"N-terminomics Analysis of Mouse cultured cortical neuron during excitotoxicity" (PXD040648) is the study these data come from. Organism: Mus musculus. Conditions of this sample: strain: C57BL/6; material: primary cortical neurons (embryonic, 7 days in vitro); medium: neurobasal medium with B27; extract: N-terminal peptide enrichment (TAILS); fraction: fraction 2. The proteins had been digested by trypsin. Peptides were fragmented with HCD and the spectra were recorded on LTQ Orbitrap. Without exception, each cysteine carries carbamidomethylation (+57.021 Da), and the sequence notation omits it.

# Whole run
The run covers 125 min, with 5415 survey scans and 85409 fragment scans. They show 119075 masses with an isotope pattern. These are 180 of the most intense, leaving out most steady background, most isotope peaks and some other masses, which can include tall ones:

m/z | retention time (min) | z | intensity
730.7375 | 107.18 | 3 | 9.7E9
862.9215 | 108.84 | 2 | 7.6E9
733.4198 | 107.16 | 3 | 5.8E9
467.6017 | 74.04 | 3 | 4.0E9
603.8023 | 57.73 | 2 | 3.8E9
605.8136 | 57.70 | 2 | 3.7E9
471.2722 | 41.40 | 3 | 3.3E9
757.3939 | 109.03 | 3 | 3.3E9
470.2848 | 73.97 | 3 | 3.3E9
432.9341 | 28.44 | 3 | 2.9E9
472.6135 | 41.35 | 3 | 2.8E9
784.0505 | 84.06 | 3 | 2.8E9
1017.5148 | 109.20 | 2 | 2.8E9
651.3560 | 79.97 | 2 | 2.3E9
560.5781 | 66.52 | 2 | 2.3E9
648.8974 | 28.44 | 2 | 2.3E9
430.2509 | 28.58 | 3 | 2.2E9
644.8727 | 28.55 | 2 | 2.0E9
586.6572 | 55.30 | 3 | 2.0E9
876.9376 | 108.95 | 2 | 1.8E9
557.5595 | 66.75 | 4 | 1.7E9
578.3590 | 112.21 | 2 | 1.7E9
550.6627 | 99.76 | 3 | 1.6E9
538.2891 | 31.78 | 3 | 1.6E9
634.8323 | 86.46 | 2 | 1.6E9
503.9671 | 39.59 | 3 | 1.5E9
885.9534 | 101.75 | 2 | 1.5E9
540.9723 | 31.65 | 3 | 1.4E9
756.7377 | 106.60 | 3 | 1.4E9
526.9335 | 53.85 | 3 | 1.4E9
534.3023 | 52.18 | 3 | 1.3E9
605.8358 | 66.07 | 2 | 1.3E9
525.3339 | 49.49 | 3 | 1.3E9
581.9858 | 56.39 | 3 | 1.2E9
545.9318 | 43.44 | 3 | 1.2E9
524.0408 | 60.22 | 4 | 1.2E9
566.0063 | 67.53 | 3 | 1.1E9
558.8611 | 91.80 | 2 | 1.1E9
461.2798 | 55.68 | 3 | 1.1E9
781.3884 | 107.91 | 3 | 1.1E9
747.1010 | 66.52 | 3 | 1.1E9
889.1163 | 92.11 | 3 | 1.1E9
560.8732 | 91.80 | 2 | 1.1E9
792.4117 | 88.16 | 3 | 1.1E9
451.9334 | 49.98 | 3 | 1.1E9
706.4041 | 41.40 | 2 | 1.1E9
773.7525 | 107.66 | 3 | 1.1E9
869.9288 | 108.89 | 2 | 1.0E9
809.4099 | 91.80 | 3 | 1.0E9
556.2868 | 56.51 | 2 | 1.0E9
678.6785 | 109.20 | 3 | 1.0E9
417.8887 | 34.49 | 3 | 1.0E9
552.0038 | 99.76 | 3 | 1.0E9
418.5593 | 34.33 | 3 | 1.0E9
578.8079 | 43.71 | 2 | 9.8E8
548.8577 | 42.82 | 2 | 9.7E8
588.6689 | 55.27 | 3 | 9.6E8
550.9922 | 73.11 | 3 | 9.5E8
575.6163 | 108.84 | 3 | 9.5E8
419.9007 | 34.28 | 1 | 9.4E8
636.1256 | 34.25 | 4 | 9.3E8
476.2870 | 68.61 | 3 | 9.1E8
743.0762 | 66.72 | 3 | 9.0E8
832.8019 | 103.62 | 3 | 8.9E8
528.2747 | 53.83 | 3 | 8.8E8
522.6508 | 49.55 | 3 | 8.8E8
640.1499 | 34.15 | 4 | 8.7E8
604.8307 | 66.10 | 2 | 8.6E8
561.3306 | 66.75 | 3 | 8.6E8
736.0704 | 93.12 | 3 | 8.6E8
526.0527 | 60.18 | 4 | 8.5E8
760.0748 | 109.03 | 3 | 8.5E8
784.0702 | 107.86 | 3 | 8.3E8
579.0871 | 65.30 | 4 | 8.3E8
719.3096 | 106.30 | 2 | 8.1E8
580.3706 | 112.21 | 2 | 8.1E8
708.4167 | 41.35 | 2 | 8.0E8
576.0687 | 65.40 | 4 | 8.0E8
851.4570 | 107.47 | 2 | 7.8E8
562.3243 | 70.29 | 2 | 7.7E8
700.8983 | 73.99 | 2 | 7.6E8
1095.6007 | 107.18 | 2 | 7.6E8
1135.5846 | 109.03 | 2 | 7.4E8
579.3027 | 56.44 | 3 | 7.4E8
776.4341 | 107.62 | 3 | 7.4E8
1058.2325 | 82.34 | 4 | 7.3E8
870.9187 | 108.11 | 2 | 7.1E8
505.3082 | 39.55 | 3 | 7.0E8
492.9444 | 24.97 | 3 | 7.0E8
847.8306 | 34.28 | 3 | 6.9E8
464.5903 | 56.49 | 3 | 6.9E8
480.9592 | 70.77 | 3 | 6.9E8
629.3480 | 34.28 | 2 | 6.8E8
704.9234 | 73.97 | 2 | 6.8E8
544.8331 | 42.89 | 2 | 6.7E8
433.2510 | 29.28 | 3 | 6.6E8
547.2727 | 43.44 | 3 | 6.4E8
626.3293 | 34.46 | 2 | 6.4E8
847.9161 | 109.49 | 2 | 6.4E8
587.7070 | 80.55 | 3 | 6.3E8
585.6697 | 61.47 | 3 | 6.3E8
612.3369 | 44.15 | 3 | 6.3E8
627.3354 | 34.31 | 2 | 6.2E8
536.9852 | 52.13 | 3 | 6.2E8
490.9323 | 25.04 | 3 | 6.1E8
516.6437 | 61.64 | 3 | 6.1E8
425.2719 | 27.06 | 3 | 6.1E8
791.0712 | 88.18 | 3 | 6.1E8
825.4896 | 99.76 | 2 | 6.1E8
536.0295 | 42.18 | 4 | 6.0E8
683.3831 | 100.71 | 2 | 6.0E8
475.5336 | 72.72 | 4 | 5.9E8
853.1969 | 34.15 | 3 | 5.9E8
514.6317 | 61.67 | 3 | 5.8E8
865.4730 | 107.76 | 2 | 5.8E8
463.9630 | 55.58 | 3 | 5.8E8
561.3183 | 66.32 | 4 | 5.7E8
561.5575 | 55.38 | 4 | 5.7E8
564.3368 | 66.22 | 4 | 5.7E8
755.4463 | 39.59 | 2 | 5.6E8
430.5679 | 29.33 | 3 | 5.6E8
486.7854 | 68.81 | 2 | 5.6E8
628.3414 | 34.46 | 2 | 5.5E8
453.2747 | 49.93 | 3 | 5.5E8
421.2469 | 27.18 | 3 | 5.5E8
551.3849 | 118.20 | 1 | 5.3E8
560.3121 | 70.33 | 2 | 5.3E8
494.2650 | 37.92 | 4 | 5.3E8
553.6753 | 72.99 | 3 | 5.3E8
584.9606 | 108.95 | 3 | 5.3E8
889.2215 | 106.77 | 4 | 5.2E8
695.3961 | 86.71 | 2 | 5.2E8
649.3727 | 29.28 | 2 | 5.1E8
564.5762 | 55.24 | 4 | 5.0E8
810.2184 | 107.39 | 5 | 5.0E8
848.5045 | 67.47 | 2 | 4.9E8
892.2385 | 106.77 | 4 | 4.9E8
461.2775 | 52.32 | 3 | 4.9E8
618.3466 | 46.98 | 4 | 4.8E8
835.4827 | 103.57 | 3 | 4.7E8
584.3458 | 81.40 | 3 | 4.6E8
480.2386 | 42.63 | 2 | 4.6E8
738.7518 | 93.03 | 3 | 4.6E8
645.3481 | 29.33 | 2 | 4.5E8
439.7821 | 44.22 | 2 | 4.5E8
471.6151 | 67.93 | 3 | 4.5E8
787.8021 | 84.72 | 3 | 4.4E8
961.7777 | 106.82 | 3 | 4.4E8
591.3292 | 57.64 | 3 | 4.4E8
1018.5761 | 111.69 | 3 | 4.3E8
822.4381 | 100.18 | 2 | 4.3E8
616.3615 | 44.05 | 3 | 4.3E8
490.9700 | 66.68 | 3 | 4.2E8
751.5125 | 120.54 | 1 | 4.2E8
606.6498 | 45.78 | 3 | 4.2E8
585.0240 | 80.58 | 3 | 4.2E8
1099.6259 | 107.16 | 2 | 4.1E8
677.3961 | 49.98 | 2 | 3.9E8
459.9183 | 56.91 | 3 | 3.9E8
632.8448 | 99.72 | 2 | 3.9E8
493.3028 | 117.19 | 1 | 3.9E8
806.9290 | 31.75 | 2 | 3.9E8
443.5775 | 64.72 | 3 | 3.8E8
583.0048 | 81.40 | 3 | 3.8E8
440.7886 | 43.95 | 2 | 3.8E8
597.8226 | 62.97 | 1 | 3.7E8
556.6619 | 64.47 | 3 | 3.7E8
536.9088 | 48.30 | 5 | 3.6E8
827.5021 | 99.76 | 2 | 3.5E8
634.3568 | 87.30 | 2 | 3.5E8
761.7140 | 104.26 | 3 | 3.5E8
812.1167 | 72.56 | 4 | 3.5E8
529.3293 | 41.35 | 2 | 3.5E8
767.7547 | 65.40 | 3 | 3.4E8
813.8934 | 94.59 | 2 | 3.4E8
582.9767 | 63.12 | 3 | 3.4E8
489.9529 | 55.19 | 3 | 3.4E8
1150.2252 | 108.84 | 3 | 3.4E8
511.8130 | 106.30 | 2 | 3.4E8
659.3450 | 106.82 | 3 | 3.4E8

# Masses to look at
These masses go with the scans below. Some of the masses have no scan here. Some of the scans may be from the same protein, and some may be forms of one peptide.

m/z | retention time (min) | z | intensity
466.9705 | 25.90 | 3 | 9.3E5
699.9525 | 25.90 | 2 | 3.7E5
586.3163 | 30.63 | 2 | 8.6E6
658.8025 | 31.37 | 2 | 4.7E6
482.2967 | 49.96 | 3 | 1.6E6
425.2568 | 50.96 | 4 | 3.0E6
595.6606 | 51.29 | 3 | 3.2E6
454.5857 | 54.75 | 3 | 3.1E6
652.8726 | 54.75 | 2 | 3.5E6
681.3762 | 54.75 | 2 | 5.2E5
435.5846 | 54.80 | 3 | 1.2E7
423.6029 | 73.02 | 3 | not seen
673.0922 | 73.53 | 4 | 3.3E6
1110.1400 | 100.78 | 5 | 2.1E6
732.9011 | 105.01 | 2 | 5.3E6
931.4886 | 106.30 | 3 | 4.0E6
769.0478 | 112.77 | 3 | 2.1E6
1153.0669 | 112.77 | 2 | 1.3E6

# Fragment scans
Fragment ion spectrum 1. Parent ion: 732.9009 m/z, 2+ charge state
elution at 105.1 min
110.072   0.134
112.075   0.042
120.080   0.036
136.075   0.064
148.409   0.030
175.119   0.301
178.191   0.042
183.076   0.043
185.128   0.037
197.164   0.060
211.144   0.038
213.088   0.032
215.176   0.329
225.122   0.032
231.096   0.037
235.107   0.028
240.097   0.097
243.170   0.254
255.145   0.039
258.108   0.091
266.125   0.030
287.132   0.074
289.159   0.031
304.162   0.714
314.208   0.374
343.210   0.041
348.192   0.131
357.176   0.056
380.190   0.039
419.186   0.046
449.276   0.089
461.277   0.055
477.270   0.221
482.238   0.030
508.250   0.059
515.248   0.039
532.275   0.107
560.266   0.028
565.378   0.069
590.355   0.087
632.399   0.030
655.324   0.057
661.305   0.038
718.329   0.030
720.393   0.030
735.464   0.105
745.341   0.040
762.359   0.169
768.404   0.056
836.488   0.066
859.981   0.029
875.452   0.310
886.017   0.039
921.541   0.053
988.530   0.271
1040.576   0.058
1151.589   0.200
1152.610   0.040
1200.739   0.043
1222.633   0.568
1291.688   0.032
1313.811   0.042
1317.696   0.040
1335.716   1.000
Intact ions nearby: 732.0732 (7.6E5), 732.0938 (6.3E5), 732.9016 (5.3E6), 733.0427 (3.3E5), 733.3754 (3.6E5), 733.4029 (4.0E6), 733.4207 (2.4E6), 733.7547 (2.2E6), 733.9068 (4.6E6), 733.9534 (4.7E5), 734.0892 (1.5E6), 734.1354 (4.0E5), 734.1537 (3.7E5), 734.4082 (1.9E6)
Putative peptide: (+28.03)-TLAYIITELDER
ID confidence: 0.90
Source protein: V-type proton ATPase subunit D (Atp6v1d, P57746)
Peak annotations:
110.072   0.134 "none"
112.075   0.042 "none"
120.080   0.036 "none"
136.075   0.064 "Imm-Y"
148.409   0.030 "none"
175.119   0.301 "y1"
178.191   0.042 "none"
183.076   0.043 "none"
185.128   0.037 "internal LA"
197.164   0.060 "none"
211.144   0.038 "none"
213.088   0.032 "internal TE-H2O"
215.176   0.329 "a2"
225.122   0.032 "none"
231.096   0.037 "internal TE"
235.107   0.028 "internal AY"
240.097   0.097 "none"
243.170   0.254 "b2"
255.145   0.039 "none"
258.108   0.091 "none"
266.125   0.030 "none"
287.132   0.074 "y2-NH3"
289.159   0.031 "none"
304.162   0.714 "y2"
314.208   0.374 "b3"
343.210   0.041 "none"
348.192   0.131 "internal LAY"
357.176   0.056 "none"
380.190   0.039 "none"
419.186   0.046 "y3"
449.276   0.089 "a4"
461.277   0.055 "internal LAYI"
477.270   0.221 "b4"
482.238   0.030 "none"
508.250   0.059 "none"
515.248   0.039 "y4-NH3"
532.275   0.107 "y4"
560.266   0.028 "none"
565.378   0.069 "none"
590.355   0.087 "b5"
632.399   0.030 "none"
655.324   0.057 "none"
661.305   0.038 "none"
718.329   0.030 "none"
720.393   0.030 "none"
735.464   0.105 "none"
745.341   0.040 "y6-NH3"
762.359   0.169 "y6"
768.404   0.056 "none"
836.488   0.066 "none"
859.981   0.029 "none"
875.452   0.310 "y7"
886.017   0.039 "none"
921.541   0.053 "none"
988.530   0.271 "y8"
1040.576   0.058 "none"
1151.589   0.200 "y9"
1152.610   0.040 "none"
1200.739   0.043 "none"
1222.633   0.568 "y10"
1291.688   0.032 "none"
1313.811   0.042 "none"
1317.696   0.040 "y11-H2O"
1335.716   1.000 "y11"

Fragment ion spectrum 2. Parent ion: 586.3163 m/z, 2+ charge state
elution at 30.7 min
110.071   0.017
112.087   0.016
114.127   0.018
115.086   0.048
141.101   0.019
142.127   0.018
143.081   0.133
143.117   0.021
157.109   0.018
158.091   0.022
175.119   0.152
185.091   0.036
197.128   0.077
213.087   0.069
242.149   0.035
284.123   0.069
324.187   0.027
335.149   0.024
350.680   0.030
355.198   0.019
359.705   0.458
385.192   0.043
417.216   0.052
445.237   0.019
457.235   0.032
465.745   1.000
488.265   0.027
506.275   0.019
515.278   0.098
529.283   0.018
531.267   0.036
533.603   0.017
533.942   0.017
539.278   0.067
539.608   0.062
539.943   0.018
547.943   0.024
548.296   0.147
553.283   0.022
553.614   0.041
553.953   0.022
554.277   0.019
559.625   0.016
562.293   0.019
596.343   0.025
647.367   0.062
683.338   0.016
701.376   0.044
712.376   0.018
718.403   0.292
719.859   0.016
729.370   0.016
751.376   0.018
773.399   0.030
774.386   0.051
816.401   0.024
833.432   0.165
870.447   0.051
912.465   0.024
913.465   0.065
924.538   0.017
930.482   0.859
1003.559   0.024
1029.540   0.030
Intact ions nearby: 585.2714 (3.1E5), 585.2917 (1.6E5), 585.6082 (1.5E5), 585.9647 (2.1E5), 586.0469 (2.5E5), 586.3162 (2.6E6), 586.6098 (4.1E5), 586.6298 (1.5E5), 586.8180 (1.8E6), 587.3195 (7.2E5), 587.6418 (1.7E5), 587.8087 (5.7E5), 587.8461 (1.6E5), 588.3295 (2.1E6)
Putative peptide: AAVPDAVGK(+28.03)CR
ID confidence: 0.85
Source protein: Sodium/potassium-transporting ATPase subunit alpha-3 (Atp1a3, Q6PIC6) (or a close relative)
Peak annotations:
110.071   0.017 "none"
112.087   0.016 "Imm-R-NH3"
114.127   0.018 "none"
115.086   0.048 "a2"
141.101   0.019 "none"
142.127   0.018 "none"
143.081   0.133 "b2"
143.117   0.021 "none"
157.109   0.018 "y1-H2O"
158.091   0.022 "y1-NH3"
175.119   0.152 "y1"
185.091   0.036 "internal PD-CO"
197.128   0.077 "internal VP"
213.087   0.069 "internal PD"
242.149   0.035 "b3"
284.123   0.069 "internal PDA"
324.187   0.027 "y5++"
335.149   0.024 "y2"
350.680   0.030 "none"
355.198   0.019 "none"
359.705   0.458 "y6++"
385.192   0.043 "none"
417.216   0.052 "y7++"
445.237   0.019 "none"
457.235   0.032 "y8-NH3++"
465.745   1.000 "y8++"
488.265   0.027 "none"
506.275   0.019 "y9-H2O++"
515.278   0.098 "y9++"
529.283   0.018 "none"
531.267   0.036 "y4-NH3"
533.603   0.017 "none"
533.942   0.017 "none"
539.278   0.067 "none"
539.608   0.062 "none"
539.943   0.018 "none"
547.943   0.024 "none"
548.296   0.147 "y4"
553.283   0.022 "none"
553.614   0.041 "none"
553.953   0.022 "none"
554.277   0.019 "none"
559.625   0.016 "none"
562.293   0.019 "none"
596.343   0.025 "internal PDAVGK(+28.03)"
647.367   0.062 "y5"
683.338   0.016 "none"
701.376   0.044 "y6-NH3"
712.376   0.018 "none"
718.403   0.292 "y6"
719.859   0.016 "none"
729.370   0.016 "none"
751.376   0.018 "none"
773.399   0.030 "none"
774.386   0.051 "none"
816.401   0.024 "y7-NH3"
833.432   0.165 "y7"
870.447   0.051 "none"
912.465   0.024 "y8-H2O"
913.465   0.065 "y8-NH3"
924.538   0.017 "none"
930.482   0.859 "y8"
1003.559   0.024 "none"
1029.540   0.030 "y9"

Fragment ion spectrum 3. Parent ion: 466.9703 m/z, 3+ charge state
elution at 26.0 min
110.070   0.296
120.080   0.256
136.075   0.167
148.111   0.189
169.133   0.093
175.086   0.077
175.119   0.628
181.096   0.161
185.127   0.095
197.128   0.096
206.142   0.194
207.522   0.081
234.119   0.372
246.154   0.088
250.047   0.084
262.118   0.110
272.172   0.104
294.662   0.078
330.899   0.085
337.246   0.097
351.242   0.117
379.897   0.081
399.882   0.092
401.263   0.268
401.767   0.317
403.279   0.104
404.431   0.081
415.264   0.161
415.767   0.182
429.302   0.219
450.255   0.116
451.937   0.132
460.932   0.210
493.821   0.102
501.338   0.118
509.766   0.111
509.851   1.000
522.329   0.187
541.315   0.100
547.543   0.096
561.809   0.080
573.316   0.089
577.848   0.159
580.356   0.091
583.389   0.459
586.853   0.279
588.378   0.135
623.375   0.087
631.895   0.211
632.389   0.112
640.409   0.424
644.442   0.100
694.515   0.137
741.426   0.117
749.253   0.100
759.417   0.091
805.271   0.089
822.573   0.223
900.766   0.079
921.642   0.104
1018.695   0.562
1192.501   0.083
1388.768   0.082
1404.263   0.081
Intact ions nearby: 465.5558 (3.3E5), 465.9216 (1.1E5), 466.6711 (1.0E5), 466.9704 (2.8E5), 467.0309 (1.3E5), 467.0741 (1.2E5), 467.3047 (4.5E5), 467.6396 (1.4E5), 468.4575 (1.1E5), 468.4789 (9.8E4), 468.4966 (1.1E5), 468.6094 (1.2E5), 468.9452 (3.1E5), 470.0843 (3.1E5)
Putative peptide: (+32.06)-SNFPVQQK(+32.06)K(+32.06)AR
ID confidence: 0.90
Source protein: Trifunctional purine biosynthetic protein adenosine-3 (Gart, Q64737)
Peak annotations:
110.070   0.296 "none"
120.080   0.256 "Imm-F"
136.075   0.167 "none"
148.111   0.189 "none"
169.133   0.093 "internal PV-CO"
175.086   0.077 "none"
175.119   0.628 "y1"
181.096   0.161 "none"
185.127   0.095 "none"
197.128   0.096 "internal PV"
206.142   0.194 "a2"
207.522   0.081 "none"
234.119   0.372 "none"
246.154   0.088 "y2"
250.047   0.084 "none"
262.118   0.110 "internal NF"
272.172   0.104 "none"
294.662   0.078 "none"
330.899   0.085 "none"
337.246   0.097 "none"
351.242   0.117 "none"
379.897   0.081 "none"
399.882   0.092 "none"
401.263   0.268 "none"
401.767   0.317 "none"
403.279   0.104 "y6-NH3++"
404.431   0.081 "none"
415.264   0.161 "none"
415.767   0.182 "none"
429.302   0.219 "none"
450.255   0.116 "none"
451.937   0.132 "none"
460.932   0.210 "none"
493.821   0.102 "none"
501.338   0.118 "y8-NH3++"
509.766   0.111 "none"
509.851   1.000 "y8++"
522.329   0.187 "none"
541.315   0.100 "none"
547.543   0.096 "none"
561.809   0.080 "none"
573.316   0.089 "none"
577.848   0.159 "none"
580.356   0.091 "none"
583.389   0.459 "y9++"
586.853   0.279 "none"
588.378   0.135 "none"
623.375   0.087 "none"
631.895   0.211 "y10-NH3++"
632.389   0.112 "none"
640.409   0.424 "y10++"
644.442   0.100 "none"
694.515   0.137 "y5"
741.426   0.117 "none"
749.253   0.100 "none"
759.417   0.091 "none"
805.271   0.089 "none"
822.573   0.223 "y6"
900.766   0.079 "none"
921.642   0.104 "y7"
1018.695   0.562 "y8"
1192.501   0.083 "none"
1388.768   0.082 "none"
1404.263   0.081 "none"

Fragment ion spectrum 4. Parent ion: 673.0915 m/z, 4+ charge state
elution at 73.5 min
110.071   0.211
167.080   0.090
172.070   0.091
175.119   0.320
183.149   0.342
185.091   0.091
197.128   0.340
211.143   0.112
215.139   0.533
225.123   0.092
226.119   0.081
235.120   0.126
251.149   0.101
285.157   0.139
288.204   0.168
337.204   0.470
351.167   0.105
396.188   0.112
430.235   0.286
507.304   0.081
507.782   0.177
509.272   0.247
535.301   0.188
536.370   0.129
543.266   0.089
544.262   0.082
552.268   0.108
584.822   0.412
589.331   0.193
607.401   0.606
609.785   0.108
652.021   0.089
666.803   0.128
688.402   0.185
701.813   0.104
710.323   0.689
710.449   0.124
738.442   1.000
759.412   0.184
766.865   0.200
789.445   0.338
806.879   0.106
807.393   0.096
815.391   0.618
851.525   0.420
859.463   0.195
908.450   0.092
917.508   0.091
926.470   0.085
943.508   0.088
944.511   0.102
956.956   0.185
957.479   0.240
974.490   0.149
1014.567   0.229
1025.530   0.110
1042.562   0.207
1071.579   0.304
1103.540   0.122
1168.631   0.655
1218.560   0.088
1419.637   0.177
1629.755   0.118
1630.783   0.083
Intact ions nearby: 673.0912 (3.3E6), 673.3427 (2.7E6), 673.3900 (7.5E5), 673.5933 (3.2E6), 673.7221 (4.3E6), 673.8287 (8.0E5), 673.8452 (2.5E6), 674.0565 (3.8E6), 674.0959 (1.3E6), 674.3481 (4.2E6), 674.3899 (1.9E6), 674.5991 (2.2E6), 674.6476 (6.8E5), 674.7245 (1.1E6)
Putative peptide: EIGNLLHPSVPISNDEDADNK(+28.03)VER
ID confidence: 0.85
Source protein: Serine--tRNA ligase, cytoplasmic (Sars1, P26638)
Peak annotations:
110.071   0.211 "Imm-H"
167.080   0.090 "internal PS-H2O"
172.070   0.091 "internal GN"
175.119   0.320 "y1"
183.149   0.342 "internal PI-CO"
185.091   0.091 "internal PS"
197.128   0.340 "internal VP"
211.143   0.112 "internal PI"
215.139   0.533 "a2"
225.123   0.092 "b2-H2O"
226.119   0.081 "none"
235.120   0.126 "internal HP"
251.149   0.101 "internal LH"
285.157   0.139 "internal IGN"
288.204   0.168 "none"
337.204   0.470 "y5++"
351.167   0.105 "none"
396.188   0.112 "b4-H2O"
430.235   0.286 "y7++"
507.304   0.081 "none"
507.782   0.177 "none"
509.272   0.247 "b5-H2O"
535.301   0.188 "none"
536.370   0.129 "none"
543.266   0.089 "y9-H2O++"
544.262   0.082 "none"
552.268   0.108 "y9++"
584.822   0.412 "none"
589.331   0.193 "none"
607.401   0.606 "none"
609.785   0.108 "y10++"
652.021   0.089 "none"
666.803   0.128 "y11++"
688.402   0.185 "none"
701.813   0.104 "y12-NH3++"
710.323   0.689 "y12++"
710.449   0.124 "none"
738.442   1.000 "none"
759.412   0.184 "b7-H2O"
766.865   0.200 "y13++"
789.445   0.338 "none"
806.879   0.106 "y14-NH3++"
807.393   0.096 "none"
815.391   0.618 "y14++"
851.525   0.420 "none"
859.463   0.195 "y7"
908.450   0.092 "y16++"
917.508   0.091 "none"
926.470   0.085 "none"
943.508   0.088 "b9-H2O"
944.511   0.102 "b9-H2O isotope"
956.956   0.185 "y17++"
957.479   0.240 "none"
974.490   0.149 "y8"
1014.567   0.229 "none"
1025.530   0.110 "none"
1042.562   0.207 "b10-H2O"
1071.579   0.304 "none"
1103.540   0.122 "y9"
1168.631   0.655 "none"
1218.560   0.088 "y10"
1419.637   0.177 "y12"
1629.755   0.118 "y14"
1630.783   0.083 "none"

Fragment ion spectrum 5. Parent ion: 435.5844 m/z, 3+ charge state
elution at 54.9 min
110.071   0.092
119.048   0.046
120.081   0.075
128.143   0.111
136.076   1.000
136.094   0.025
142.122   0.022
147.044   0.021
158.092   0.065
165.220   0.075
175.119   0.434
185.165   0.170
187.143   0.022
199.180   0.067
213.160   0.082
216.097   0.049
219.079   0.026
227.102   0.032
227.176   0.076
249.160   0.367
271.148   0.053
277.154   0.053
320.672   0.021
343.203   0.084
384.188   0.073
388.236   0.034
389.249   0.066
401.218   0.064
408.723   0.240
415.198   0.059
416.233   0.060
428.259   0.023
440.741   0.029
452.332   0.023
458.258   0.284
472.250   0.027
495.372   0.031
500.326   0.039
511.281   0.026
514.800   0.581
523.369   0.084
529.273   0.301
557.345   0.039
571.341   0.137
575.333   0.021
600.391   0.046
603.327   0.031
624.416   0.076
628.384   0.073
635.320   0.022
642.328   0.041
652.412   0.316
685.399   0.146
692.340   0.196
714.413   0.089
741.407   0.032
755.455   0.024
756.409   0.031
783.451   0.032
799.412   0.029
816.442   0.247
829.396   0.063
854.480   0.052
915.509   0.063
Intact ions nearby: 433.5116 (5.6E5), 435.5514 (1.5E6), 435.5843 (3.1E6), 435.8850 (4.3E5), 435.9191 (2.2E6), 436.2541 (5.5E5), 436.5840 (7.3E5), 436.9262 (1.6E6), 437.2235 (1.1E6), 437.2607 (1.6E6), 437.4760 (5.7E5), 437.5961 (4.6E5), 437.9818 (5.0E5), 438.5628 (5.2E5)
Putative peptide: YLLVMK(+28.03)GAPER
ID confidence: 0.90
Source protein: Sodium/potassium-transporting ATPase subunit alpha-3 (Atp1a3, Q6PIC6)
Peak annotations:
110.071   0.092 "none"
119.048   0.046 "none"
120.081   0.075 "none"
128.143   0.111 "none"
136.076   1.000 "Imm-Y"
136.094   0.025 "none"
142.122   0.022 "none"
147.044   0.021 "none"
158.092   0.065 "y1-NH3"
165.220   0.075 "none"
175.119   0.434 "y1"
185.165   0.170 "internal LV-CO"
187.143   0.022 "none"
199.180   0.067 "internal LL-CO"
213.160   0.082 "internal LV"
216.097   0.049 "none"
219.079   0.026 "none"
227.102   0.032 "internal PE"
227.176   0.076 "internal LL"
249.160   0.367 "a2"
271.148   0.053 "none"
277.154   0.053 "b2"
320.672   0.021 "none"
343.203   0.084 "y6++"
384.188   0.073 "y3-NH3"
388.236   0.034 "none"
389.249   0.066 "none"
401.218   0.064 "y3"
408.723   0.240 "y7++"
415.198   0.059 "none"
416.233   0.060 "internal MK(+28.03)GA"
428.259   0.023 "none"
440.741   0.029 "none"
452.332   0.023 "none"
458.258   0.284 "y8++"
472.250   0.027 "y4"
495.372   0.031 "none"
500.326   0.039 "internal LVMK(+28.03)"
511.281   0.026 "none"
514.800   0.581 "y9++"
523.369   0.084 "none"
529.273   0.301 "y5"
557.345   0.039 "none"
571.341   0.137 "y10++"
575.333   0.021 "none"
600.391   0.046 "none"
603.327   0.031 "none"
624.416   0.076 "none"
628.384   0.073 "none"
635.320   0.022 "none"
642.328   0.041 "none"
652.412   0.316 "none"
685.399   0.146 "y6"
692.340   0.196 "none"
714.413   0.089 "none"
741.407   0.032 "none"
755.455   0.024 "none"
756.409   0.031 "none"
783.451   0.032 "none"
799.412   0.029 "y7-NH3"
816.442   0.247 "y7"
829.396   0.063 "none"
854.480   0.052 "none"
915.509   0.063 "y8"

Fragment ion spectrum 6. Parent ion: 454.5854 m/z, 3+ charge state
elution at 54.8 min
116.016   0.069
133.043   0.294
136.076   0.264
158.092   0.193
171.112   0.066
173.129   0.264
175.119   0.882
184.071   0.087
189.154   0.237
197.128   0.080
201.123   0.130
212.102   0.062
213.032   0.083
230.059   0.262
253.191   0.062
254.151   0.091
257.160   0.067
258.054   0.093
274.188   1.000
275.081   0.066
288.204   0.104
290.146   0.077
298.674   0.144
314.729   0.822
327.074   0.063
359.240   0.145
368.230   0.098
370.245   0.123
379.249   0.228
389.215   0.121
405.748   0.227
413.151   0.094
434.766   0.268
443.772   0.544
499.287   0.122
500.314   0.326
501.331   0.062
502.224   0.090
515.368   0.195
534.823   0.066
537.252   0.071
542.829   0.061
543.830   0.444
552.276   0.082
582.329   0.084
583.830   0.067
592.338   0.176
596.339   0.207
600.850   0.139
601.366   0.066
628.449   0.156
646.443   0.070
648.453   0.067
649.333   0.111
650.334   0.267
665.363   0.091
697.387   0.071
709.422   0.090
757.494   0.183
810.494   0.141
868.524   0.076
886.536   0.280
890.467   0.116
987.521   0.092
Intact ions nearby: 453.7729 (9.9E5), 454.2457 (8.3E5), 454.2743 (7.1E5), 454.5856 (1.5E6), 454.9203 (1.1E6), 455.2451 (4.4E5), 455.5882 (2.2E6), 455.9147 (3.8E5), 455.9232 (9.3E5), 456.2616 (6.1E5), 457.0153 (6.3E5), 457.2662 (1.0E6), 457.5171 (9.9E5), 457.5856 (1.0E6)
Putative peptide: TPNK(+28.03)IDLYDVR
ID confidence: 0.85
Source protein: Voltage-dependent calcium channel subunit alpha-2/delta-1 (Cacna2d1, O08532)
Peak annotations:
116.016   0.069 "none"
133.043   0.294 "none"
136.076   0.264 "Imm-Y"
158.092   0.193 "y1-NH3"
171.112   0.066 "a2"
173.129   0.264 "none"
175.119   0.882 "y1"
184.071   0.087 "none"
189.154   0.237 "none"
197.128   0.080 "none"
201.123   0.130 "none"
212.102   0.062 "none"
213.032   0.083 "none"
230.059   0.262 "none"
253.191   0.062 "none"
254.151   0.091 "none"
257.160   0.067 "y2-NH3"
258.054   0.093 "none"
274.188   1.000 "y2"
275.081   0.066 "none"
288.204   0.104 "none"
290.146   0.077 "none"
298.674   0.144 "none"
314.729   0.822 "none"
327.074   0.063 "none"
359.240   0.145 "none"
368.230   0.098 "internal PNK(+28.03)"
370.245   0.123 "none"
379.249   0.228 "none"
389.215   0.121 "y3"
405.748   0.227 "none"
413.151   0.094 "none"
434.766   0.268 "none"
443.772   0.544 "none"
499.287   0.122 "internal NK(+28.03)ID"
500.314   0.326 "none"
501.331   0.062 "none"
502.224   0.090 "none"
515.368   0.195 "none"
534.823   0.066 "none"
537.252   0.071 "none"
542.829   0.061 "none"
543.830   0.444 "none"
552.276   0.082 "y4"
582.329   0.084 "y9++"
583.830   0.067 "none"
592.338   0.176 "none"
596.339   0.207 "internal PNK(+28.03)ID"
600.850   0.139 "none"
601.366   0.066 "none"
628.449   0.156 "none"
646.443   0.070 "none"
648.453   0.067 "none"
649.333   0.111 "none"
650.334   0.267 "none"
665.363   0.091 "y5"
697.387   0.071 "b6"
709.422   0.090 "internal PNK(+28.03)IDL"
757.494   0.183 "none"
810.494   0.141 "none"
868.524   0.076 "none"
886.536   0.280 "none"
890.467   0.116 "none"
987.521   0.092 "none"

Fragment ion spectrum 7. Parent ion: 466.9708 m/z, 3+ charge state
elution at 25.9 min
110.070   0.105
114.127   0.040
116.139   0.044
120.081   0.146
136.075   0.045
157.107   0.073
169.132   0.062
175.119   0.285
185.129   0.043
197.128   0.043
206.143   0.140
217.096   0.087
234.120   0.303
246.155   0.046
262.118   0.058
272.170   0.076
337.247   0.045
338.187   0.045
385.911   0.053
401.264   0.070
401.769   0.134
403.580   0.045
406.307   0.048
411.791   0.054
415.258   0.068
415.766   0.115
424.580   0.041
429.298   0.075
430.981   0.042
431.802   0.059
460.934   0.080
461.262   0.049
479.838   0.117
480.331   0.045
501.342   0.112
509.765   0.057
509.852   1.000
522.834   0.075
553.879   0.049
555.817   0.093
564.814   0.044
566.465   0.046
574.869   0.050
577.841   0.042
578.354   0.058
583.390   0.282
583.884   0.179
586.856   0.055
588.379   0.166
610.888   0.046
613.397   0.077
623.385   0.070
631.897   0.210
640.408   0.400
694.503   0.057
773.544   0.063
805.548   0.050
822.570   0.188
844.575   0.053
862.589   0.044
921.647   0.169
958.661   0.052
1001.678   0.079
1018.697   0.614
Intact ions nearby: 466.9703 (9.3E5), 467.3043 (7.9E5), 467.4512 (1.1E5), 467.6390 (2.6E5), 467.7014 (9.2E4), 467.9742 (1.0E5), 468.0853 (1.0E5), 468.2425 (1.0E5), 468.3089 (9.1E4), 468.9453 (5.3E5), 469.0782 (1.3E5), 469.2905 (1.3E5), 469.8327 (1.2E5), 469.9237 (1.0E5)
The same precursor as scan 3 and at about the same time. Shared peaks include scan 3's y1, y2, y6, y7, y8, y8++, y9++ and y10++.
Putative peptide: (+32.06)-SNFPVQQK(+32.06)K(+32.06)AR
ID confidence: 0.90
Source protein: Trifunctional purine biosynthetic protein adenosine-3 (Gart, Q64737)
Peak annotations:
110.070   0.105 "none"
114.127   0.040 "none"
116.139   0.044 "none"
120.081   0.146 "Imm-F"
136.075   0.045 "none"
157.107   0.073 "y1-H2O"
169.132   0.062 "internal PV-CO"
175.119   0.285 "y1"
185.129   0.043 "none"
197.128   0.043 "internal PV"
206.143   0.140 "a2"
217.096   0.087 "none"
234.120   0.303 "none"
246.155   0.046 "y2"
262.118   0.058 "internal NF"
272.170   0.076 "none"
337.247   0.045 "none"
338.187   0.045 "none"
385.911   0.053 "none"
401.264   0.070 "none"
401.769   0.134 "none"
403.580   0.045 "none"
406.307   0.048 "y3"
411.791   0.054 "y6++"
415.258   0.068 "none"
415.766   0.115 "none"
424.580   0.041 "none"
429.298   0.075 "none"
430.981   0.042 "none"
431.802   0.059 "none"
460.934   0.080 "none"
461.262   0.049 "none"
479.838   0.117 "none"
480.331   0.045 "none"
501.342   0.112 "y8-NH3++"
509.765   0.057 "none"
509.852   1.000 "y8++"
522.834   0.075 "none"
553.879   0.049 "none"
555.817   0.093 "none"
564.814   0.044 "none"
566.465   0.046 "y4"
574.869   0.050 "y9-NH3++"
577.841   0.042 "none"
578.354   0.058 "none"
583.390   0.282 "y9++"
583.884   0.179 "none"
586.856   0.055 "none"
588.379   0.166 "none"
610.888   0.046 "none"
613.397   0.077 "internal PVQQK(+32.06)"
623.385   0.070 "none"
631.897   0.210 "y10-NH3++"
640.408   0.400 "y10++"
694.503   0.057 "none"
773.544   0.063 "internal PVQQK(+32.06)K(+32.06)"
805.548   0.050 "y6-NH3"
822.570   0.188 "y6"
844.575   0.053 "none"
862.589   0.044 "none"
921.647   0.169 "y7"
958.661   0.052 "none"
1001.678   0.079 "y8-NH3"
1018.697   0.614 "y8"

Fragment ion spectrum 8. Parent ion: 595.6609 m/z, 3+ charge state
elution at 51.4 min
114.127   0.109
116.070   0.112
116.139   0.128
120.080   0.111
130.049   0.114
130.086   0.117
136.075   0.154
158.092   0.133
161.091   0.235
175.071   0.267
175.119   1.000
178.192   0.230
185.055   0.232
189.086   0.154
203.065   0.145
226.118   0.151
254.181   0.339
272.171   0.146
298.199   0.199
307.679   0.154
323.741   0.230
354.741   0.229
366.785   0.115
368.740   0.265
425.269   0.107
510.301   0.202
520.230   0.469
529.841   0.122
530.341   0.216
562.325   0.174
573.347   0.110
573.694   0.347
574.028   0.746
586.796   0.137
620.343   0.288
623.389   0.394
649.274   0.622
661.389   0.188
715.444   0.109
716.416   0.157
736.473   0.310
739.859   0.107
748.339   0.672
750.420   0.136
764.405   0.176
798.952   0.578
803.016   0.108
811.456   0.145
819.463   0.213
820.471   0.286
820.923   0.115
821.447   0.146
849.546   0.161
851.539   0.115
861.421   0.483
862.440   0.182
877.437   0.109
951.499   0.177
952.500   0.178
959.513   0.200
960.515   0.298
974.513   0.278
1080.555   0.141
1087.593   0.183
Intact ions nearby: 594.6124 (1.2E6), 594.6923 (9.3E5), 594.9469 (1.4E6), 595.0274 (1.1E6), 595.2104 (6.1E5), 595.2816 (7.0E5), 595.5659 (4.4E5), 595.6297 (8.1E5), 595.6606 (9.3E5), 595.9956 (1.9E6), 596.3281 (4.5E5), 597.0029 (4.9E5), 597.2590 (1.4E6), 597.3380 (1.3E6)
Putative peptide: TSPQQK(+28.03)LIIVEGCQR
ID confidence: 0.85
Source protein: Sodium/potassium-transporting ATPase subunit alpha-3 (Atp1a3, Q6PIC6) (or a close relative)
Peak annotations:
114.127   0.109 "none"
116.070   0.112 "none"
116.139   0.128 "none"
120.080   0.111 "none"
130.049   0.114 "none"
130.086   0.117 "none"
136.075   0.154 "none"
158.092   0.133 "y1-NH3"
161.091   0.235 "a2"
175.071   0.267 "none"
175.119   1.000 "y1"
178.192   0.230 "none"
185.055   0.232 "none"
189.086   0.154 "b2"
203.065   0.145 "none"
226.118   0.151 "none"
254.181   0.339 "none"
272.171   0.146 "none"
298.199   0.199 "none"
307.679   0.154 "none"
323.741   0.230 "none"
354.741   0.229 "none"
366.785   0.115 "none"
368.740   0.265 "none"
425.269   0.107 "none"
510.301   0.202 "internal PQQK(+28.03)"
520.230   0.469 "y4"
529.841   0.122 "none"
530.341   0.216 "none"
562.325   0.174 "none"
573.347   0.110 "none"
573.694   0.347 "none"
574.028   0.746 "none"
586.796   0.137 "none"
620.343   0.288 "none"
623.389   0.394 "internal PQQK(+28.03)L"
649.274   0.622 "y5"
661.389   0.188 "none"
715.444   0.109 "none"
716.416   0.157 "none"
736.473   0.310 "internal PQQK(+28.03)LI"
739.859   0.107 "none"
748.339   0.672 "y6"
750.420   0.136 "y12++"
764.405   0.176 "none"
798.952   0.578 "y13++"
803.016   0.108 "none"
811.456   0.145 "b7"
819.463   0.213 "none"
820.471   0.286 "none"
820.923   0.115 "none"
821.447   0.146 "none"
849.546   0.161 "none"
851.539   0.115 "none"
861.421   0.483 "y7"
862.440   0.182 "none"
877.437   0.109 "none"
951.499   0.177 "none"
952.500   0.178 "none"
959.513   0.200 "none"
960.515   0.298 "none"
974.513   0.278 "y8"
1080.555   0.141 "none"
1087.593   0.183 "y9"

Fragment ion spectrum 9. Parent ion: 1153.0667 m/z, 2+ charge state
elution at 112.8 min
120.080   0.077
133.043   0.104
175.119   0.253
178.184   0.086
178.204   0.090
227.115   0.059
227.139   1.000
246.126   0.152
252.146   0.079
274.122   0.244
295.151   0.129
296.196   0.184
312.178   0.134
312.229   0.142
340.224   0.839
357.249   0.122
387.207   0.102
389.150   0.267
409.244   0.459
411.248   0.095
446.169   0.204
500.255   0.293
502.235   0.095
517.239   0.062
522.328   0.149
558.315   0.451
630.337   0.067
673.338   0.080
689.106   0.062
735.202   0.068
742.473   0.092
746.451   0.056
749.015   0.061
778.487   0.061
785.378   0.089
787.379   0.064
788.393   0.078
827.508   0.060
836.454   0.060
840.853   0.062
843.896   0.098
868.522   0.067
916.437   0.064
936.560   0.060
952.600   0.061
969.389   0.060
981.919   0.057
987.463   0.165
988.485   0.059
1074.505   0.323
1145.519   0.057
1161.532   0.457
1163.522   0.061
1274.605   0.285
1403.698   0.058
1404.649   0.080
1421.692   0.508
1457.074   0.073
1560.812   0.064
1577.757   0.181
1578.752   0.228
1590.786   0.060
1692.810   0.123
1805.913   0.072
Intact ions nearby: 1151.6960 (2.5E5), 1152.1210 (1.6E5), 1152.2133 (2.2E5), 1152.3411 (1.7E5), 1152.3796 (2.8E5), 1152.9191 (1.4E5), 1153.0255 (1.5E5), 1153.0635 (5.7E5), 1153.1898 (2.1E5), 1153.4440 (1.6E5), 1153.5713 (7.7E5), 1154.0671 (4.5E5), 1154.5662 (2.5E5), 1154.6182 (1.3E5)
Putative peptide: (+42.01)-ALLCLDGVFLSSAENDFVHR
ID confidence: 0.99
Source protein: R3H and coiled-coil domain-containing protein 1 (R3hcc1, Q8BSI6)
Peak annotations:
120.080   0.077 "Imm-F"
133.043   0.104 "Imm-C(cam)"
175.119   0.253 "y1"
178.184   0.086 "none"
178.204   0.090 "none"
227.115   0.059 "none"
227.139   1.000 "b2"
246.126   0.152 "internal LC-CO"
252.146   0.079 "none"
274.122   0.244 "internal LC"
295.151   0.129 "y2-NH3"
296.196   0.184 "none"
312.178   0.134 "y2"
312.229   0.142 "a3"
340.224   0.839 "b3"
357.249   0.122 "none"
387.207   0.102 "internal LLC"
389.150   0.267 "internal CLD"
409.244   0.459 "none"
411.248   0.095 "y3"
446.169   0.204 "internal CLDG"
500.255   0.293 "b4"
502.235   0.095 "internal LCLD"
517.239   0.062 "none"
522.328   0.149 "none"
558.315   0.451 "y4"
630.337   0.067 "none"
673.338   0.080 "y5"
689.106   0.062 "none"
735.202   0.068 "none"
742.473   0.092 "none"
746.451   0.056 "none"
749.015   0.061 "none"
778.487   0.061 "none"
785.378   0.089 "b7"
787.379   0.064 "y6"
788.393   0.078 "none"
827.508   0.060 "none"
836.454   0.060 "none"
840.853   0.062 "none"
843.896   0.098 "none"
868.522   0.067 "none"
916.437   0.064 "y7"
936.560   0.060 "none"
952.600   0.061 "none"
969.389   0.060 "none"
981.919   0.057 "none"
987.463   0.165 "y8"
988.485   0.059 "none"
1074.505   0.323 "y9"
1145.519   0.057 "none"
1161.532   0.457 "y10"
1163.522   0.061 "none"
1274.605   0.285 "y11"
1403.698   0.058 "y12-H2O"
1404.649   0.080 "y12-NH3"
1421.692   0.508 "y12"
1457.074   0.073 "none"
1560.812   0.064 "none"
1577.757   0.181 "y14"
1578.752   0.228 "y14 isotope"
1590.786   0.060 "none"
1692.810   0.123 "y15"
1805.913   0.072 "y16"

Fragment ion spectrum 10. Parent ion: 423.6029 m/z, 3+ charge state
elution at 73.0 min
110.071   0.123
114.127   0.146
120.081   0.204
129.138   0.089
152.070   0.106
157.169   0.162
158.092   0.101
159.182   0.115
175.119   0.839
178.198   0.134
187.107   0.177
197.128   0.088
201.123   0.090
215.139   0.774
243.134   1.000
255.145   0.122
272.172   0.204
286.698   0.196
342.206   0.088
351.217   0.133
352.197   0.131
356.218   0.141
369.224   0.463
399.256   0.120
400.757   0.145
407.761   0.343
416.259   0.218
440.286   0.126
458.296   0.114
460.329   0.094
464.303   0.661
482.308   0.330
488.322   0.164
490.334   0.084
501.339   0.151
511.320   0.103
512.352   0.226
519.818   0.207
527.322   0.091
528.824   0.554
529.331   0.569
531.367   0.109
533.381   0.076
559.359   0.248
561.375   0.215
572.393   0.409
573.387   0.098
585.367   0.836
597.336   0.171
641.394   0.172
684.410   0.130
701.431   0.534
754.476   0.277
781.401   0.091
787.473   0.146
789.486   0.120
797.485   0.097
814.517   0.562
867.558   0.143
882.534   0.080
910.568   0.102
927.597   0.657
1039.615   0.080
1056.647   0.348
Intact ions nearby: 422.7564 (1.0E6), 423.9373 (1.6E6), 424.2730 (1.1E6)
Putative peptide: (+28.03)-AIELLEK(+28.03)LQR
ID confidence: 0.90
Source protein: Protein lin-7 homolog C (Lin7c, O88952)
Peak annotations:
110.071   0.123 "none"
114.127   0.146 "none"
120.081   0.204 "none"
129.138   0.089 "none"
152.070   0.106 "none"
157.169   0.162 "none"
158.092   0.101 "y1-NH3"
159.182   0.115 "none"
175.119   0.839 "y1"
178.198   0.134 "none"
187.107   0.177 "none"
197.128   0.088 "none"
201.123   0.090 "none"
215.139   0.774 "internal IE-CO"
243.134   1.000 "internal IE"
255.145   0.122 "none"
272.172   0.204 "none"
286.698   0.196 "y4++"
342.206   0.088 "b3"
351.217   0.133 "y5++"
352.197   0.131 "none"
356.218   0.141 "internal IEL"
369.224   0.463 "none"
399.256   0.120 "none"
400.757   0.145 "none"
407.761   0.343 "y6++"
416.259   0.218 "y3"
440.286   0.126 "none"
458.296   0.114 "none"
460.329   0.094 "none"
464.303   0.661 "y7++"
482.308   0.330 "none"
488.322   0.164 "none"
490.334   0.084 "none"
501.339   0.151 "none"
511.320   0.103 "none"
512.352   0.226 "none"
519.818   0.207 "y8-H2O++"
527.322   0.091 "internal EK(+28.03)LQ"
528.824   0.554 "y8++"
529.331   0.569 "y8++ isotope"
531.367   0.109 "none"
533.381   0.076 "none"
559.359   0.248 "none"
561.375   0.215 "none"
572.393   0.409 "y4"
573.387   0.098 "none"
585.367   0.836 "y9++"
597.336   0.171 "none"
641.394   0.172 "none"
684.410   0.130 "y5-NH3"
701.431   0.534 "y5"
754.476   0.277 "none"
781.401   0.091 "none"
787.473   0.146 "none"
789.486   0.120 "none"
797.485   0.097 "y6-NH3"
814.517   0.562 "y6"
867.558   0.143 "none"
882.534   0.080 "none"
910.568   0.102 "y7-NH3"
927.597   0.657 "y7"
1039.615   0.080 "y8-NH3"
1056.647   0.348 "y8"

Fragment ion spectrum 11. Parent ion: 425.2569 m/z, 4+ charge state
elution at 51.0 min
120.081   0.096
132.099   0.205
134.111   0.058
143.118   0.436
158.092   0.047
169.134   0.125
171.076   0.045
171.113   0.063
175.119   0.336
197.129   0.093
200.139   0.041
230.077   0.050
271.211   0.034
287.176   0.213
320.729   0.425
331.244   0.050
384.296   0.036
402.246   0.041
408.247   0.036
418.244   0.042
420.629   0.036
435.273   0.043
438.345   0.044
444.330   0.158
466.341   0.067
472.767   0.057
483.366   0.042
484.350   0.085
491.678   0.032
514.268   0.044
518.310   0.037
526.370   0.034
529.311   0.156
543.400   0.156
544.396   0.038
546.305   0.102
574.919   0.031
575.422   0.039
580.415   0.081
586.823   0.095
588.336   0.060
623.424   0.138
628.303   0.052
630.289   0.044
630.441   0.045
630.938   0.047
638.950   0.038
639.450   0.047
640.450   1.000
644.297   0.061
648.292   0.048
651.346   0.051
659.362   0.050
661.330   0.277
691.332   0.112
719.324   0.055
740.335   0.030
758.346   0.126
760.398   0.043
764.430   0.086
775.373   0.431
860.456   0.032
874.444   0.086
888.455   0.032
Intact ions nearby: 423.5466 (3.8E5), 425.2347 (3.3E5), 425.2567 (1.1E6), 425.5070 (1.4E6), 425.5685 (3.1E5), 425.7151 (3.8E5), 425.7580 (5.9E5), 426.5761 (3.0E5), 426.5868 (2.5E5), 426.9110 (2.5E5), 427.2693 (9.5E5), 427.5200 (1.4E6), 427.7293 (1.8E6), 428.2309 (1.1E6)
Putative peptide: AVFK(+28.03)GGQDNIPVLK(+28.03)R
ID confidence: 0.35
Source protein: Sodium/potassium-transporting ATPase subunit alpha-3 (Atp1a3, Q6PIC6), if the peptide is right
Peak annotations:
120.081   0.096 "Imm-F"
132.099   0.205 "none"
134.111   0.058 "none"
143.118   0.436 "a2"
158.092   0.047 "y1-NH3"
169.134   0.125 "internal PV-CO"
171.076   0.045 "none"
171.113   0.063 "b2"
175.119   0.336 "y1"
197.129   0.093 "internal PV"
200.139   0.041 "none"
230.077   0.050 "internal DN"
271.211   0.034 "none"
287.176   0.213 "none"
320.729   0.425 "y5++"
331.244   0.050 "y2"
384.296   0.036 "none"
402.246   0.041 "none"
408.247   0.036 "none"
418.244   0.042 "internal FK(+28.03)GG"
420.629   0.036 "none"
435.273   0.043 "none"
438.345   0.044 "none"
444.330   0.158 "y3"
466.341   0.067 "internal PVLK(+28.03)"
472.767   0.057 "none"
483.366   0.042 "none"
484.350   0.085 "none"
491.678   0.032 "none"
514.268   0.044 "none"
518.310   0.037 "none"
526.370   0.034 "y4-NH3"
529.311   0.156 "none"
543.400   0.156 "y4"
544.396   0.038 "none"
546.305   0.102 "none"
574.919   0.031 "none"
575.422   0.039 "none"
580.415   0.081 "none"
586.823   0.095 "none"
588.336   0.060 "none"
623.424   0.138 "y5-NH3"
628.303   0.052 "none"
630.289   0.044 "none"
630.441   0.045 "none"
630.938   0.047 "none"
638.950   0.038 "none"
639.450   0.047 "none"
640.450   1.000 "y5"
644.297   0.061 "none"
648.292   0.048 "none"
651.346   0.051 "none"
659.362   0.050 "none"
661.330   0.277 "none"
691.332   0.112 "none"
719.324   0.055 "none"
740.335   0.030 "none"
758.346   0.126 "none"
760.398   0.043 "none"
764.430   0.086 "none"
775.373   0.431 "none"
860.456   0.032 "none"
874.444   0.086 "none"
888.455   0.032 "none"

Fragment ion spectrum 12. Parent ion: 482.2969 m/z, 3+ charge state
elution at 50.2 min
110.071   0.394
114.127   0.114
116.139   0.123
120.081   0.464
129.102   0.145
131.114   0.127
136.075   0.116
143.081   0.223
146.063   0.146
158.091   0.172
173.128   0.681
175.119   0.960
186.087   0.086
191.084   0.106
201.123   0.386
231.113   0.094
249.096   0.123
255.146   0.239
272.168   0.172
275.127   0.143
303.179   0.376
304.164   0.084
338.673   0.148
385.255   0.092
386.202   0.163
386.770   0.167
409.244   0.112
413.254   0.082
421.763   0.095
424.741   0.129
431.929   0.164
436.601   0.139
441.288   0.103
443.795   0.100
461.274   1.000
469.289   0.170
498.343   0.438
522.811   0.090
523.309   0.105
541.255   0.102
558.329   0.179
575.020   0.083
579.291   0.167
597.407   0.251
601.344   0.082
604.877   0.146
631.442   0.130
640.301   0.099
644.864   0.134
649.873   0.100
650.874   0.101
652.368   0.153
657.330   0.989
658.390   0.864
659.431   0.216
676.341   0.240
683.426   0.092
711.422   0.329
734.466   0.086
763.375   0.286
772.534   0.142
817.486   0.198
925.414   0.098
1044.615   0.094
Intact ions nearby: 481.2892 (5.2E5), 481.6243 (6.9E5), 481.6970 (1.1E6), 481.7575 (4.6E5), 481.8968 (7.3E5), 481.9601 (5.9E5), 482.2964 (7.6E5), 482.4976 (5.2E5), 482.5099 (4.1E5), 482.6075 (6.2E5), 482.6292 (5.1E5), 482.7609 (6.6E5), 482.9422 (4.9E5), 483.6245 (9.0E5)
Putative peptide: (+28.03)-RVNAIEHVIIPR
ID confidence: 0.90
Source protein: V-type proton ATPase subunit D (Atp6v1d, P57746)
Peak annotations:
110.071   0.394 "Imm-H"
114.127   0.114 "none"
116.139   0.123 "none"
120.081   0.464 "none"
129.102   0.145 "none"
131.114   0.127 "none"
136.075   0.116 "none"
143.081   0.223 "none"
146.063   0.146 "none"
158.091   0.172 "y1-NH3"
173.128   0.681 "none"
175.119   0.960 "y1"
186.087   0.086 "none"
191.084   0.106 "none"
201.123   0.386 "none"
231.113   0.094 "none"
249.096   0.123 "none"
255.146   0.239 "y2-NH3"
272.168   0.172 "y2"
275.127   0.143 "none"
303.179   0.376 "none"
304.164   0.084 "none"
338.673   0.148 "none"
385.255   0.092 "y3"
386.202   0.163 "none"
386.770   0.167 "none"
409.244   0.112 "none"
413.254   0.082 "none"
421.763   0.095 "none"
424.741   0.129 "b7++"
431.929   0.164 "none"
436.601   0.139 "none"
441.288   0.103 "none"
443.795   0.100 "none"
461.274   1.000 "none"
469.289   0.170 "b4"
498.343   0.438 "y4"
522.811   0.090 "none"
523.309   0.105 "none"
541.255   0.102 "none"
558.329   0.179 "none"
575.020   0.083 "none"
579.291   0.167 "none"
597.407   0.251 "y5"
601.344   0.082 "none"
604.877   0.146 "none"
631.442   0.130 "none"
640.301   0.099 "none"
644.864   0.134 "none"
649.873   0.100 "none"
650.874   0.101 "none"
652.368   0.153 "none"
657.330   0.989 "none"
658.390   0.864 "none"
659.431   0.216 "none"
676.341   0.240 "none"
683.426   0.092 "none"
711.422   0.329 "b6"
734.466   0.086 "y6"
763.375   0.286 "none"
772.534   0.142 "none"
817.486   0.198 "none"
925.414   0.098 "none"
1044.615   0.094 "none"

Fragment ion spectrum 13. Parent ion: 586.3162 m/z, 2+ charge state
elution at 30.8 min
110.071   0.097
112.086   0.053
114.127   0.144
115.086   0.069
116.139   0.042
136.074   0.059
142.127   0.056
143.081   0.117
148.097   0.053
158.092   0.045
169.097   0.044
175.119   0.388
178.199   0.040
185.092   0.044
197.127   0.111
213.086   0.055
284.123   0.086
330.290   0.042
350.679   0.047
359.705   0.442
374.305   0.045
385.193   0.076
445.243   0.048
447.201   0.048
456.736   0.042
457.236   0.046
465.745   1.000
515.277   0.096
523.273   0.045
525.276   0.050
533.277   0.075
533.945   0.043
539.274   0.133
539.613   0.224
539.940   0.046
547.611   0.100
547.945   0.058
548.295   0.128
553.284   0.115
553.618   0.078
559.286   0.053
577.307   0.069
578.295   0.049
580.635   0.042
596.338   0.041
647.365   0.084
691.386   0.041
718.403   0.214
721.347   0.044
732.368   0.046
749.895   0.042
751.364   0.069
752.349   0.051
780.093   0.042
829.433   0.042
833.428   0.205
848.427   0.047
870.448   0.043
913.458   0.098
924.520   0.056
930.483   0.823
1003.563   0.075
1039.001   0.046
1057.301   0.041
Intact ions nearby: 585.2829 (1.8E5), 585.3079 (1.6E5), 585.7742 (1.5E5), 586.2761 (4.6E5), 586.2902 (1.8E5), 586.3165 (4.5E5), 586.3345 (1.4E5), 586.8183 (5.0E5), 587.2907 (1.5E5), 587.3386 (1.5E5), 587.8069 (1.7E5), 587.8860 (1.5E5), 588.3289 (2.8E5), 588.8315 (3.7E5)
Same precursor as scan 2 and at about the same time. Recurring here: scan 2's y4, y5, y6, y6++, y7, y8, y8++ and y9++.
Putative peptide: AAVPDAVGK(+28.03)CR
ID confidence: 0.90
Source protein: Sodium/potassium-transporting ATPase subunit alpha-3 (Atp1a3, Q6PIC6) (or a close relative)
Peak annotations:
110.071   0.097 "none"
112.086   0.053 "Imm-R-NH3"
114.127   0.144 "none"
115.086   0.069 "a2"
116.139   0.042 "none"
136.074   0.059 "none"
142.127   0.056 "none"
143.081   0.117 "b2"
148.097   0.053 "none"
158.092   0.045 "y1-NH3"
169.097   0.044 "none"
175.119   0.388 "y1"
178.199   0.040 "none"
185.092   0.044 "internal PD-CO"
197.127   0.111 "internal VP"
213.086   0.055 "internal PD"
284.123   0.086 "internal PDA"
330.290   0.042 "none"
350.679   0.047 "none"
359.705   0.442 "y6++"
374.305   0.045 "none"
385.193   0.076 "none"
445.243   0.048 "none"
447.201   0.048 "none"
456.736   0.042 "y8-H2O++"
457.236   0.046 "y8-NH3++"
465.745   1.000 "y8++"
515.277   0.096 "y9++"
523.273   0.045 "none"
525.276   0.050 "none"
533.277   0.075 "none"
533.945   0.043 "none"
539.274   0.133 "none"
539.613   0.224 "none"
539.940   0.046 "none"
547.611   0.100 "none"
547.945   0.058 "none"
548.295   0.128 "y4"
553.284   0.115 "none"
553.618   0.078 "none"
559.286   0.053 "none"
577.307   0.069 "precursor-H2O++"
578.295   0.049 "none"
580.635   0.042 "none"
596.338   0.041 "internal PDAVGK(+28.03)"
647.365   0.084 "y5"
691.386   0.041 "none"
718.403   0.214 "y6"
721.347   0.044 "none"
732.368   0.046 "none"
749.895   0.042 "none"
751.364   0.069 "none"
752.349   0.051 "none"
780.093   0.042 "none"
829.433   0.042 "none"
833.428   0.205 "y7"
848.427   0.047 "none"
870.448   0.043 "none"
913.458   0.098 "y8-NH3"
924.520   0.056 "none"
930.483   0.823 "y8"
1003.563   0.075 "none"
1039.001   0.046 "none"
1057.301   0.041 "none"

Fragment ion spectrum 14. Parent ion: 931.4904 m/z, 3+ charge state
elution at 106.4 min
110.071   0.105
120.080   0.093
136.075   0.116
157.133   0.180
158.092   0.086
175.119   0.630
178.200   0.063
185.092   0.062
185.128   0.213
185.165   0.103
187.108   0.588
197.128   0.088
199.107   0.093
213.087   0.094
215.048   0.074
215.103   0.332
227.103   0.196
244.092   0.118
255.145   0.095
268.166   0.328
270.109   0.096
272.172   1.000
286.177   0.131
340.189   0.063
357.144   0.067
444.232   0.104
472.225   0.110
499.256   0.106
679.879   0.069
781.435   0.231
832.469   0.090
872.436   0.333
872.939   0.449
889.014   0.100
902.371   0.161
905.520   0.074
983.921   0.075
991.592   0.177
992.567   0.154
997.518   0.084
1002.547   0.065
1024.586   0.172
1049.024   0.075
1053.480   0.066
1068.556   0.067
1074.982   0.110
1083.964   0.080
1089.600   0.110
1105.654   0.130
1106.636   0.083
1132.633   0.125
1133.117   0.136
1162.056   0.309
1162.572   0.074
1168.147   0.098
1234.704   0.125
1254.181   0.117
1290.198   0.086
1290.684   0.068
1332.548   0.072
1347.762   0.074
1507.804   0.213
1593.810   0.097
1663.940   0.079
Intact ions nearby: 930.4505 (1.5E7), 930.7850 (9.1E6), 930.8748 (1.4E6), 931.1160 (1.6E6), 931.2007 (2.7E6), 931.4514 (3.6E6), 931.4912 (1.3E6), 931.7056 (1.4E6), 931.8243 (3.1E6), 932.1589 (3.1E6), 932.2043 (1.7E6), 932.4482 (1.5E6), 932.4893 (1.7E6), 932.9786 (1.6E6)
Putative peptide: DVAGDASESALLK(+28.03)CIELSSGSVK(+28.03)LMR
ID confidence: 0.90
Source protein: Sodium/potassium-transporting ATPase subunit alpha-3 (Atp1a3, Q6PIC6)
Peak annotations:
110.071   0.105 "none"
120.080   0.093 "none"
136.075   0.116 "none"
157.133   0.180 "none"
158.092   0.086 "y1-NH3"
175.119   0.630 "y1"
178.200   0.063 "none"
185.092   0.062 "none"
185.128   0.213 "none"
185.165   0.103 "none"
187.108   0.588 "a2"
197.128   0.088 "none"
199.107   0.093 "none"
213.087   0.094 "none"
215.048   0.074 "none"
215.103   0.332 "b2"
227.103   0.196 "none"
244.092   0.118 "internal AGD"
255.145   0.095 "none"
268.166   0.328 "none"
270.109   0.096 "none"
272.172   1.000 "none"
286.177   0.131 "none"
340.189   0.063 "none"
357.144   0.067 "none"
444.232   0.104 "none"
472.225   0.110 "none"
499.256   0.106 "none"
679.879   0.069 "none"
781.435   0.231 "none"
832.469   0.090 "y14++"
872.436   0.333 "none"
872.939   0.449 "none"
889.014   0.100 "y15++"
902.371   0.161 "none"
905.520   0.074 "y8"
983.921   0.075 "none"
991.592   0.177 "none"
992.567   0.154 "y9"
997.518   0.084 "none"
1002.547   0.065 "none"
1024.586   0.172 "y18++"
1049.024   0.075 "none"
1053.480   0.066 "none"
1068.556   0.067 "none"
1074.982   0.110 "none"
1083.964   0.080 "none"
1089.600   0.110 "none"
1105.654   0.130 "y10"
1106.636   0.083 "none"
1132.633   0.125 "y20++"
1133.117   0.136 "none"
1162.056   0.309 "none"
1162.572   0.074 "none"
1168.147   0.098 "y21++"
1234.704   0.125 "y11"
1254.181   0.117 "y23++"
1290.198   0.086 "none"
1290.684   0.068 "none"
1332.548   0.072 "none"
1347.762   0.074 "y12"
1507.804   0.213 "y13"
1593.810   0.097 "none"
1663.940   0.079 "y14"

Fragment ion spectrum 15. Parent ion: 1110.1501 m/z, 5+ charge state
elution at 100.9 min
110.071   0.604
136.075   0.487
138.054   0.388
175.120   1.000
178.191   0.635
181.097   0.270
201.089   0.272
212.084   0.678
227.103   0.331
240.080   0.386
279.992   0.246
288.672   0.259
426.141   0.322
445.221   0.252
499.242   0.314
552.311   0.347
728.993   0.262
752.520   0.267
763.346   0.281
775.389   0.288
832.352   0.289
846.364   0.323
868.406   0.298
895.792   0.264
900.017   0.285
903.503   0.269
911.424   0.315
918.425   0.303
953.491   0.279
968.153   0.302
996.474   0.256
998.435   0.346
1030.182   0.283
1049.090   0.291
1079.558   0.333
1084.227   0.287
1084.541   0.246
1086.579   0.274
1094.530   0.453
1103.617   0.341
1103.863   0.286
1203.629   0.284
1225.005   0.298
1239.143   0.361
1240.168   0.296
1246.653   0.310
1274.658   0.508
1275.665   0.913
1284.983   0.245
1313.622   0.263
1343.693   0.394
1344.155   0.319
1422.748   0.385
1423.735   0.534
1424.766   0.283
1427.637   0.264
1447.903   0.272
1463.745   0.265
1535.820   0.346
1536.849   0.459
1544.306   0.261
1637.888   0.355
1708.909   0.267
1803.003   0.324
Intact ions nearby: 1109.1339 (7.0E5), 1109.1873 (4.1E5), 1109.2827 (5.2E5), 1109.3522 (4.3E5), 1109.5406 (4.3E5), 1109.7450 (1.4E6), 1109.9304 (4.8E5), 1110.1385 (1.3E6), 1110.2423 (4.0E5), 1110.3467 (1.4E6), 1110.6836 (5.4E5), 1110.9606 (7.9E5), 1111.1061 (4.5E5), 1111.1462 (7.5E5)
Putative peptide: unidentified

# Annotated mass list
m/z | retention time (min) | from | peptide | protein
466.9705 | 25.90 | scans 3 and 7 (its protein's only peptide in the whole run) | (+32.06)-SNFPVQQK(+32.06)K(+32.06)AR | Gart (rests on one peptide)
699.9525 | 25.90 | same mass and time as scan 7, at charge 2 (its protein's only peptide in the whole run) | (+32.06)-SNFPVQQK(+32.06)K(+32.06)AR | Gart (rests on one peptide)
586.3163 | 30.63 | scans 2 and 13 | AAVPDAVGK(+28.03)CR | Atp1a3 (or a close relative)
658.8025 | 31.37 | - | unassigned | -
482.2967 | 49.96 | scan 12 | (+28.03)-RVNAIEHVIIPR | Atp6v1d
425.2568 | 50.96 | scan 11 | AVFK(+28.03)GGQDNIPVLK(+28.03)R (only a guess) | Atp1a3, if the peptide is right
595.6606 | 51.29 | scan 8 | TSPQQK(+28.03)LIIVEGCQR | Atp1a3 (or a close relative)
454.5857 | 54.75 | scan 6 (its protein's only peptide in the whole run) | TPNK(+28.03)IDLYDVR | Cacna2d1 (rests on one peptide)
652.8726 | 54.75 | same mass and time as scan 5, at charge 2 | YLLVMK(+28.03)GAPER | Atp1a3
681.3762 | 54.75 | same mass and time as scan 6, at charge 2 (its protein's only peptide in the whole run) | TPNK(+28.03)IDLYDVR | Cacna2d1 (rests on one peptide)
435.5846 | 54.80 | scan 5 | YLLVMK(+28.03)GAPER | Atp1a3
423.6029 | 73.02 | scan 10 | (+28.03)-AIELLEK(+28.03)LQR | Lin7c
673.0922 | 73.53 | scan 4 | EIGNLLHPSVPISNDEDADNK(+28.03)VER | Sars1
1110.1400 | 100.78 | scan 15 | unassigned | -
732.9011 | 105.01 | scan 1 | (+28.03)-TLAYIITELDER | Atp6v1d
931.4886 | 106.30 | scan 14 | DVAGDASESALLK(+28.03)CIELSSGSVK(+28.03)LMR | Atp1a3
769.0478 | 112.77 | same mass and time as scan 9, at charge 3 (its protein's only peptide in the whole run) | (+42.01)-ALLCLDGVFLSSAENDFVHR | R3hcc1 (rests on one peptide)
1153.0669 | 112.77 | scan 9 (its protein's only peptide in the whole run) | (+42.01)-ALLCLDGVFLSSAENDFVHR | R3hcc1 (rests on one peptide)

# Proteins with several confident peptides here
- Scans 1 and 12: 2 peptides of V-type proton ATPase subunit D (Atp6v1d, P57746). These scans cover residues 168-179 and 183-194 of its 247 residues.
- Scans 2, 5, 8, 13 and 14: 4 peptides of Sodium/potassium-transporting ATPase subunit alpha-3 (Atp1a3, Q6PIC6). These scans cover residues 436-461, 493-503, 587-597 and 683-697 of its 1013 residues. 2 of the peptides could also come from a close relative. Scan 11 may belong here too.